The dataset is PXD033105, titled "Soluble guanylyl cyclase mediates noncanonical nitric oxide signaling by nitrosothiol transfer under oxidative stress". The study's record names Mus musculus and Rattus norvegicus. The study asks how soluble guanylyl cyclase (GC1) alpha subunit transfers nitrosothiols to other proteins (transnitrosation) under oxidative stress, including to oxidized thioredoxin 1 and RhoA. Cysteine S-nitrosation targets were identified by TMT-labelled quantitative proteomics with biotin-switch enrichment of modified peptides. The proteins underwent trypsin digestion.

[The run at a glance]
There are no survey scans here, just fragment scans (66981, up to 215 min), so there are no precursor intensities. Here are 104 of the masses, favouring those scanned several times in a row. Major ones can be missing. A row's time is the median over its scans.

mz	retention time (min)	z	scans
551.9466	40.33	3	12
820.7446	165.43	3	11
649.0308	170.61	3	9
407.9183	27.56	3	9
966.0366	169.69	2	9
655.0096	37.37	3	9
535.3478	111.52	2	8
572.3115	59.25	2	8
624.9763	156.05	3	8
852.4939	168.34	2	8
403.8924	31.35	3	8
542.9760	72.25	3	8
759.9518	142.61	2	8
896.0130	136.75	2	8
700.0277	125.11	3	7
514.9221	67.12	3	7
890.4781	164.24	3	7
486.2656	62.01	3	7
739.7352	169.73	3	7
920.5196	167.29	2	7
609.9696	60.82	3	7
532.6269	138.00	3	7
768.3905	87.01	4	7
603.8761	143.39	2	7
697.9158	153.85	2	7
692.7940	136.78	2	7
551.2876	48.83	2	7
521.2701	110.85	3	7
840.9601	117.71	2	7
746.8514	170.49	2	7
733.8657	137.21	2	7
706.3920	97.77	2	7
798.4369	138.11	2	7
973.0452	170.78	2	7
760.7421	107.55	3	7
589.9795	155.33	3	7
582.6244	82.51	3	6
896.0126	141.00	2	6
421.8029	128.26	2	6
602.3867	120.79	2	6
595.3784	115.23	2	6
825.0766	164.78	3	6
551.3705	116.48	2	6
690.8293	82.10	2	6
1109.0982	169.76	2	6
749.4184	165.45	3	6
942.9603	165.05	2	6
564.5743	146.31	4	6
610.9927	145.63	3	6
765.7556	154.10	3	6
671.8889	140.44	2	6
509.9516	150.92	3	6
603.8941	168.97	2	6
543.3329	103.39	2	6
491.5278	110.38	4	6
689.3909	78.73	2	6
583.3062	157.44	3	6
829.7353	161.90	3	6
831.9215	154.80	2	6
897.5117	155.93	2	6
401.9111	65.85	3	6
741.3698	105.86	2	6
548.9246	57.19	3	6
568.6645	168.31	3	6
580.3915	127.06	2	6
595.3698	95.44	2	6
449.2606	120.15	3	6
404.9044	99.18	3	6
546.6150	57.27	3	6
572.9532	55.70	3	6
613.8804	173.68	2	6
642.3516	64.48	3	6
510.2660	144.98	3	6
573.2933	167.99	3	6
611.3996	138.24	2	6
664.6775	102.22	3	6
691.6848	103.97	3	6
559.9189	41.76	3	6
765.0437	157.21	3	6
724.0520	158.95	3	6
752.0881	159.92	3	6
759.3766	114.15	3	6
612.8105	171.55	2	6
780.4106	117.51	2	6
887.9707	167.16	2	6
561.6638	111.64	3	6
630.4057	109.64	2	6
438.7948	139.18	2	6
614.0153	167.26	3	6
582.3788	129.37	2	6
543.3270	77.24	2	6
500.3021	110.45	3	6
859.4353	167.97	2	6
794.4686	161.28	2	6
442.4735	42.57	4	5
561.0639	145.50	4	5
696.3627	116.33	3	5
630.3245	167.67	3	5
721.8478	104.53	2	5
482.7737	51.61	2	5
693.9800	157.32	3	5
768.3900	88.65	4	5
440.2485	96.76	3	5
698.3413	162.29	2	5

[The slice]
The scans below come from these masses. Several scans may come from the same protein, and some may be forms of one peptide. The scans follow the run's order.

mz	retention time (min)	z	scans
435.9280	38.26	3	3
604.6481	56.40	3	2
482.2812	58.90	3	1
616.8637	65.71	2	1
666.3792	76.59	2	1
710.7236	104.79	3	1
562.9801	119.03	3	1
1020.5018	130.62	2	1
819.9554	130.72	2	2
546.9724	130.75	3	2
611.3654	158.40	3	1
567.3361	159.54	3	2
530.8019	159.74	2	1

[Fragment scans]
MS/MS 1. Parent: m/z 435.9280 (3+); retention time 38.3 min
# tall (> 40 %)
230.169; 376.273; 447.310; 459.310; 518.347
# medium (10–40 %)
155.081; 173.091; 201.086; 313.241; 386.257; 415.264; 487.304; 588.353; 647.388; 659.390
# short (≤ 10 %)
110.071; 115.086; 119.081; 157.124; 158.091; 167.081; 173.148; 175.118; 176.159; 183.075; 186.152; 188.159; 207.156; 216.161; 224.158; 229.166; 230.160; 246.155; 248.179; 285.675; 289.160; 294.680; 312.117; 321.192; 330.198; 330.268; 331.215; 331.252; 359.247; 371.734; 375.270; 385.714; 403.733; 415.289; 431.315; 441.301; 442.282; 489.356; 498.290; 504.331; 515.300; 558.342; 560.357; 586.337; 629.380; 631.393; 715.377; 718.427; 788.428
Peptide: TK[TMT6plex]EAEAAK[TMT6plex] 99%
Ion assignments: 173.091 internal-EA-CO, 183.075 internal-EA-H2O, 201.086 internal-EA, 224.158 y2^2, 230.160 b2^2, 230.169 whole tag, 285.675 b3-H2O^2, 294.680 b3^2, 321.192 b4-H2O^2, 330.198 b4^2, 359.247 y1-NH3, 376.273 y1, 385.714 b5-H2O^2, 431.315 a2, 441.301 b2-H2O, 442.282 b2-NH3, 447.310 y2, 459.310 b2, 487.304 internal-K[TMT6plex]E, 518.347 y3, 558.342 internal-K[TMT6plex]EA, 560.357 a3, 588.353 b3, 629.380 y4-H2O, 631.393 a4, 647.388 y4, 659.390 b4, 718.427 y5, 788.428 b5

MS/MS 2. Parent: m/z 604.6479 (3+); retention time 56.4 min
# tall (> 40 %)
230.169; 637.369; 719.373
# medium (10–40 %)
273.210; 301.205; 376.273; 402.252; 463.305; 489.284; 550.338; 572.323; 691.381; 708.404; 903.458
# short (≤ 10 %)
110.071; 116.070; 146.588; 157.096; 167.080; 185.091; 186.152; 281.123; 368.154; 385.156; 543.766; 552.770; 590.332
Peptide: [TMT6plex]-ATSTEPSNSASSSK[TMT6plex] 99%
Ion assignments: 157.096 internal-PS-CO, 167.080 internal-PS-H2O, 185.091 internal-PS, 230.169 whole tag, 273.210 a1, 301.205 b1, 376.273 y1, 402.252 b2, 463.305 y2, 489.284 b3, 550.338 y3, 572.323 b4-H2O, 590.332 b4, 637.369 y4, 691.381 y5-NH3, 708.404 y5, 719.373 b5, 903.458 b7

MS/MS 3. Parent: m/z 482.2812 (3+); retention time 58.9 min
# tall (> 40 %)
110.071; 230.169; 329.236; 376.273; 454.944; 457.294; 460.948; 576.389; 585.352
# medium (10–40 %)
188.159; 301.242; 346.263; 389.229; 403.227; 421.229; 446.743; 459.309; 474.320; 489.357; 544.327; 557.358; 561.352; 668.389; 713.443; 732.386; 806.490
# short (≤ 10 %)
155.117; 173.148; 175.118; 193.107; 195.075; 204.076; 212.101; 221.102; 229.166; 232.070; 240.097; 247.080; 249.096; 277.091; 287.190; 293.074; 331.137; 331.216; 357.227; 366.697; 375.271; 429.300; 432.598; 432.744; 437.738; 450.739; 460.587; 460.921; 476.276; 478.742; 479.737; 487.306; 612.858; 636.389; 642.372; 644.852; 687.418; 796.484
Peptide: [TMT6plex]-VQQM[Oxidation]HSLK[TMT6plex] 99%
Ion assignments: 110.071 imm. H, 230.169 whole tag, 301.242 a1, 329.236 b1, 357.227 y4^2, 376.273 y1, 429.300 a2, 457.294 b2, 460.948 precursor-CH4SO^3, 476.276 precursor-H2O^3, 478.742 b6^2, 489.357 y2, 557.358 a3, 576.389 y3, 585.352 b3, 668.389 b4-CH4SO, 713.443 y4, 732.386 b4, 796.484 y5-CH4SO

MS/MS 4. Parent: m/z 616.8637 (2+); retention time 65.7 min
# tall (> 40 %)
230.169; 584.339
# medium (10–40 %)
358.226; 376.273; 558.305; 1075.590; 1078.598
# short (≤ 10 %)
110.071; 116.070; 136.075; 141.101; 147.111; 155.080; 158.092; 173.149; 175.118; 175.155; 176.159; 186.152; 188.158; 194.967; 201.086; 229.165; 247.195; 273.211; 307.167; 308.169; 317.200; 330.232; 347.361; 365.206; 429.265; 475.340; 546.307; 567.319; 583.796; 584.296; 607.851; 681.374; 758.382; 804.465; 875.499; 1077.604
Peptide: [TMT6plex]-QAEAEVK[TMT6plex] 95%
Ion assignments: 230.169 whole tag, 330.232 a1, 358.226 b1, 376.273 y1, 429.265 b2, 475.340 y2, 558.305 b3, 607.851 precursor-H2O^2, 758.382 b5, 804.465 y5, 875.499 y6

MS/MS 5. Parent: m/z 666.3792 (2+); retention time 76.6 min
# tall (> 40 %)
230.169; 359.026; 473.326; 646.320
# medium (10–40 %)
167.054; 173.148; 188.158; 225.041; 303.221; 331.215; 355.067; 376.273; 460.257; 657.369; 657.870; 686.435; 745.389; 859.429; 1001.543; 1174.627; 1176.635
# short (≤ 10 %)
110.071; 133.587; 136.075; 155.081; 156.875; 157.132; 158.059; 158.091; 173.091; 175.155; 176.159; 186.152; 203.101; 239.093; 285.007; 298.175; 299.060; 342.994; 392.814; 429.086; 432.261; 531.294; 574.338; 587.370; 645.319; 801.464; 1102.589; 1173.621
Peptide: [TMT6plex]-TEADVNPK[TMT6plex] 99%
Ion assignments: 230.169 whole tag, 303.221 a1, 331.215 b1, 376.273 y1, 432.261 a2, 460.257 b2, 473.326 y2, 531.294 b3, 587.370 y3, 646.320 b4, 657.369 precursor-H2O^2, 657.870 precursor-NH3^2, 686.435 y4, 745.389 b5, 801.464 y5, 859.429 b6, 1001.543 y7

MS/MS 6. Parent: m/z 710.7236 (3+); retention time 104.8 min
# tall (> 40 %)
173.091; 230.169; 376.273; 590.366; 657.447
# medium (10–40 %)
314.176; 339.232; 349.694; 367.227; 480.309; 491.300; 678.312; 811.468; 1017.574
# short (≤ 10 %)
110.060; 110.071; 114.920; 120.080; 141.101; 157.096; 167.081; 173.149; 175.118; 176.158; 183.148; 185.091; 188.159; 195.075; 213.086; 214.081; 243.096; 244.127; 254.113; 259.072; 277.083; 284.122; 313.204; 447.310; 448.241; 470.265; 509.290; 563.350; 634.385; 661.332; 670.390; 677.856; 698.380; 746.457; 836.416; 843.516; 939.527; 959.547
Peptide: [TMT6plex]-HLM[Oxidation]ALQSSPSSGVVDK[TMT6plex] 99%
Ion assignments: 110.071 imm. H, 157.096 internal-GV, 167.081 internal-SP-H2O, 185.091 internal-SP, 230.169 whole tag, 244.127 internal-SGV, 314.176 b3^2, 339.232 a1, 349.694 b4^2, 367.227 b1, 376.273 y1, 470.265 b6^2, 480.309 b2, 491.300 y2, 509.290 y8^2, 563.350 b3-CH4SO, 590.366 y3, 634.385 b4-CH4SO, 670.390 a4, 698.380 b4, 746.457 y5, 811.468 b5, 939.527 b6, 1017.574 y8

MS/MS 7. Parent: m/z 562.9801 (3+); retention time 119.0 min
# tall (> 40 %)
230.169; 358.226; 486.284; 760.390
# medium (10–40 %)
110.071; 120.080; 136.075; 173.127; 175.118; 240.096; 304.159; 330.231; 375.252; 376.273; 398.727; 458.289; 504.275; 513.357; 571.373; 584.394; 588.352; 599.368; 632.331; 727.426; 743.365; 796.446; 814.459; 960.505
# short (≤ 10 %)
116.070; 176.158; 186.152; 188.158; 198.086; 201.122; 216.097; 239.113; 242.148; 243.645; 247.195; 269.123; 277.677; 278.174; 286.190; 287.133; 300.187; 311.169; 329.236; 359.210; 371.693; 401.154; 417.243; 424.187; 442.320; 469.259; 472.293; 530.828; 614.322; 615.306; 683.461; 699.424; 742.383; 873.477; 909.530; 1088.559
Peptide: [TMT6plex]-QQIQSIQQSIER 99%
Ion assignments: 173.127 internal-SI-CO, 175.118 y1, 198.086 internal-QS-H2O, 201.122 internal-SI, 216.097 internal-QS, 230.169 whole tag, 242.148 internal-QI, 287.133 y2-NH3, 304.159 y2, 330.231 a1, 358.226 b1, 371.693 y6-H2O^2, 417.243 y3, 458.289 a2, 469.259 b2-NH3, 486.284 b2, 504.275 y4, 571.373 a3, 599.368 b3, 614.322 y5-H2O, 615.306 y5-NH3, 632.331 y5, 727.426 b4, 742.383 y6-H2O, 743.365 y6-NH3, 760.390 y6, 796.446 b5-H2O, 814.459 b5, 873.477 y7, 909.530 b6-H2O, 960.505 y8, 1088.559 y9

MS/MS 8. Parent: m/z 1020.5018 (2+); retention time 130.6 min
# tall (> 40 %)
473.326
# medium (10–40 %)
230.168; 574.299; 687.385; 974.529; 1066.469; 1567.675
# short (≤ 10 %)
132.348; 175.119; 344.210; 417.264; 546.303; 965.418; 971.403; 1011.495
Peptide: [TMT6plex]-NTELC[Methylthio]ETPTTSDPK[TMT6plex] 90%
Ion assignments: 230.168 whole tag, 344.210 b1, 417.264 a2, 473.326 y2, 546.303 a3, 574.299 b3, 687.385 b4, 965.418 b6, 974.529 y7, 1011.495 precursor-H2O^2, 1066.469 b7, 1567.675 b12

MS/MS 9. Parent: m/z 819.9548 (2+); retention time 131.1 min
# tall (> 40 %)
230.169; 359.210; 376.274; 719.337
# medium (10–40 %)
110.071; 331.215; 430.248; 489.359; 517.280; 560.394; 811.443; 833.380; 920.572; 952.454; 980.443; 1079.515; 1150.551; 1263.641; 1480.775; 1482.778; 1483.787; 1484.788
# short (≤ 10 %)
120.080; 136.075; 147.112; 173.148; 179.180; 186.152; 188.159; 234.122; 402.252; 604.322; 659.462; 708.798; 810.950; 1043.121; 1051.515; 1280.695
Peptide: [TMT6plex]-EASSDNFVAIK[TMT6plex] 99%
Ion assignments: 120.080 imm. F, 230.169 whole tag, 331.215 a1, 359.210 b1, 376.274 y1, 402.252 a2, 430.248 b2, 489.359 y2, 517.280 b3, 560.394 y3, 659.462 y4, 719.337 b5, 810.950 precursor-H2O^2, 811.443 precursor-NH3^2, 833.380 b6, 920.572 y6, 952.454 a7, 980.443 b7, 1051.515 a8, 1079.515 b8, 1150.551 b9, 1263.641 b10, 1280.695 y10

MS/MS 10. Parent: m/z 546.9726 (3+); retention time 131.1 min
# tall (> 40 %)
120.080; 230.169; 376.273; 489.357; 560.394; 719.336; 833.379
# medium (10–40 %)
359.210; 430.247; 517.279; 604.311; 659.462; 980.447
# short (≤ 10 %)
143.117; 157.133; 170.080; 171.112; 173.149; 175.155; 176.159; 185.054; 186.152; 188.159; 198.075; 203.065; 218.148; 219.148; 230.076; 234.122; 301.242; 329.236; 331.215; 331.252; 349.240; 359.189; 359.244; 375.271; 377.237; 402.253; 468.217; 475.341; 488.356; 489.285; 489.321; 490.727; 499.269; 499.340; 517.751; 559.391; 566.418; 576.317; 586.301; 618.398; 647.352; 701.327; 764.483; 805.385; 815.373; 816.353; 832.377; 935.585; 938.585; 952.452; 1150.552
The same neutral mass as scan 9, in a different charge state and at about the same time. The peaks in common include that scan's b5, b6, b7, b9, y1, y2, y3 and y4.
Peptide: [TMT6plex]-EASSDNFVAIK[TMT6plex] 99%
Ion assignments: 120.080 imm. F, 143.117 internal-VA-CO, 171.112 internal-VA, 185.054 internal-SD-H2O, 203.065 internal-SD, 230.076 internal-DN, 230.169 whole tag, 331.215 a1, 359.210 b1, 359.244 y1-NH3, 376.273 y1, 402.253 a2, 430.247 b2, 489.285 a3, 489.357 y2, 499.269 b3-H2O, 517.279 b3, 560.394 y3, 576.317 a4, 586.301 b4-H2O, 604.311 b4, 659.462 y4, 701.327 b5-H2O, 719.336 b5, 805.385 a6, 815.373 b6-H2O, 816.353 b6-NH3, 833.379 b6, 952.452 a7, 980.447 b7, 1150.552 b9

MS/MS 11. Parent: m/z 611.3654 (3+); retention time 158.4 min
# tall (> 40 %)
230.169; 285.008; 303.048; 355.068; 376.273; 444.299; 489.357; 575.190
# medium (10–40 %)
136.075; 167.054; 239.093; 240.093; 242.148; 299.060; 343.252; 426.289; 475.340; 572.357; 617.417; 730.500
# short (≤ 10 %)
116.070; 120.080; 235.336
Peptide: [TMT6plex]-LTQQDTSVLQLK[TMT6plex] 99%
Ion assignments: 230.169 whole tag, 343.252 b1, 376.273 y1, 426.289 b2-H2O, 444.299 b2, 489.357 y2, 572.357 b3, 617.417 y3, 730.500 y4

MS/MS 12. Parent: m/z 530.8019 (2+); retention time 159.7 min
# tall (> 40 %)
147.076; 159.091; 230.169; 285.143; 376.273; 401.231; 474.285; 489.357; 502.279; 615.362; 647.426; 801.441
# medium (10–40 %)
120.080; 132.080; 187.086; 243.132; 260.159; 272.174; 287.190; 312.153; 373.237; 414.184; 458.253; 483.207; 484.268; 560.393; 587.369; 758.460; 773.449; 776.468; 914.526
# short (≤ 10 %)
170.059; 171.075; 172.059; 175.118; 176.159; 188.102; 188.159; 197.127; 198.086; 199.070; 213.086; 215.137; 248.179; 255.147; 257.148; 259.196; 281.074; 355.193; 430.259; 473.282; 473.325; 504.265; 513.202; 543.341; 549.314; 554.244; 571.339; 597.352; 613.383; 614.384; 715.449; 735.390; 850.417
Peptide: [TMT6plex]-GNTIWIQ 99%
Ion assignments: 147.076 y1, 159.091 imm. W, 197.127 internal-TI-H2O, 215.137 internal-TI, 230.169 whole tag, 243.132 y2-NH3, 259.196 a1, 260.159 y2, 287.190 b1, 373.237 a2, 401.231 b2, 474.285 a3, 484.268 b3-H2O, 502.279 b3, 587.369 a4, 597.352 b4-H2O, 615.362 b4, 773.449 a5, 801.441 b5, 914.526 b6

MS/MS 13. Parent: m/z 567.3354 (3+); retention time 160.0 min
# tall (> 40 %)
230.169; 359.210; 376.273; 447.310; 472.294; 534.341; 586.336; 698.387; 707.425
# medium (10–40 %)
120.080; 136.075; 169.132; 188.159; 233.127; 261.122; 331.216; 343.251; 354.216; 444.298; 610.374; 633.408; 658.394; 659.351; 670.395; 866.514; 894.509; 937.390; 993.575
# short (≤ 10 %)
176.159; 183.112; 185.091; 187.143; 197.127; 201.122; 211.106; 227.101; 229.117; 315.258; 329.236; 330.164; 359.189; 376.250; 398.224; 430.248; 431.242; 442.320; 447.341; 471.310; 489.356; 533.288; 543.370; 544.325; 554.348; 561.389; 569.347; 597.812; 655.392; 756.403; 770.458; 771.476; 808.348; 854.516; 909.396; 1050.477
Peptide: [TMT6plex]-ELPEPVVPYAK[TMT6plex] 99%
Ion assignments: 136.075 imm. Y, 169.132 internal-PV-CO, 197.127 internal-PV, 227.101 internal-PE, 230.169 whole tag, 233.127 internal-PY-CO, 261.122 internal-PY, 331.216 a1, 354.216 y4^2, 359.210 b1, 376.273 y1, 444.298 a2, 447.310 y2, 472.294 b2, 569.347 b3, 610.374 y3, 670.395 a4, 698.387 b4, 707.425 y4, 866.514 a6, 894.509 b6, 993.575 b7

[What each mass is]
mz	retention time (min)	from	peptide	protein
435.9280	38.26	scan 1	TK[TMT6plex]EAEAAK[TMT6plex]	Ubxn4
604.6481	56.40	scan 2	[TMT6plex]-ATSTEPSNSASSSK[TMT6plex]	Ubxn4
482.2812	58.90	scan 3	[TMT6plex]-VQQM[Oxidation]HSLK[TMT6plex]	Ubxn4
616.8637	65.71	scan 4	[TMT6plex]-QAEAEVK[TMT6plex]	Ubxn4
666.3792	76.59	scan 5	[TMT6plex]-TEADVNPK[TMT6plex]	Snu13
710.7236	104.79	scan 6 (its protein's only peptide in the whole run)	[TMT6plex]-HLM[Oxidation]ALQSSPSSGVVDK[TMT6plex]	Paat (rests on one peptide)
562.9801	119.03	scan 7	[TMT6plex]-QQIQSIQQSIER	Snu13
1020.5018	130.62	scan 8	[TMT6plex]-NTELC[Methylthio]ETPTTSDPK[TMT6plex]	Ubxn4
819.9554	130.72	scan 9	[TMT6plex]-EASSDNFVAIK[TMT6plex]	Ubxn4
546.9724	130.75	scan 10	[TMT6plex]-EASSDNFVAIK[TMT6plex]	Ubxn4
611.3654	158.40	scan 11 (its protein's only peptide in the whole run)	[TMT6plex]-LTQQDTSVLQLK[TMT6plex]	Dixdc1 (rests on one peptide)
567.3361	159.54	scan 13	[TMT6plex]-ELPEPVVPYAK[TMT6plex]	Arhgap24
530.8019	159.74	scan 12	[TMT6plex]-GNTIWIQ	Arhgap24

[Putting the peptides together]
- Scans 1, 2, 3, 4, 8, 9 and 10: 6 peptides of UBX domain-containing protein 4 (Ubxn4, Q5HZY0, Rattus norvegicus). These scans cover residues 47-57, 109-116, 150-163, 285-292, 300-306 and 444-457 of its 506 residues.
- Scans 5 and 7: 2 peptides of NHP2-like protein 1 (Snu13, P55770, Rattus norvegicus). These scans cover residues 2-9 and 114-125 of its 128 residues.
- Scans 12 and 13: 2 peptides of Rho GTPase-activating protein 24 (Arhgap24, Q5U2Z7, Rattus norvegicus). These scans cover residues 216-226 and 742-748 of its 748 residues.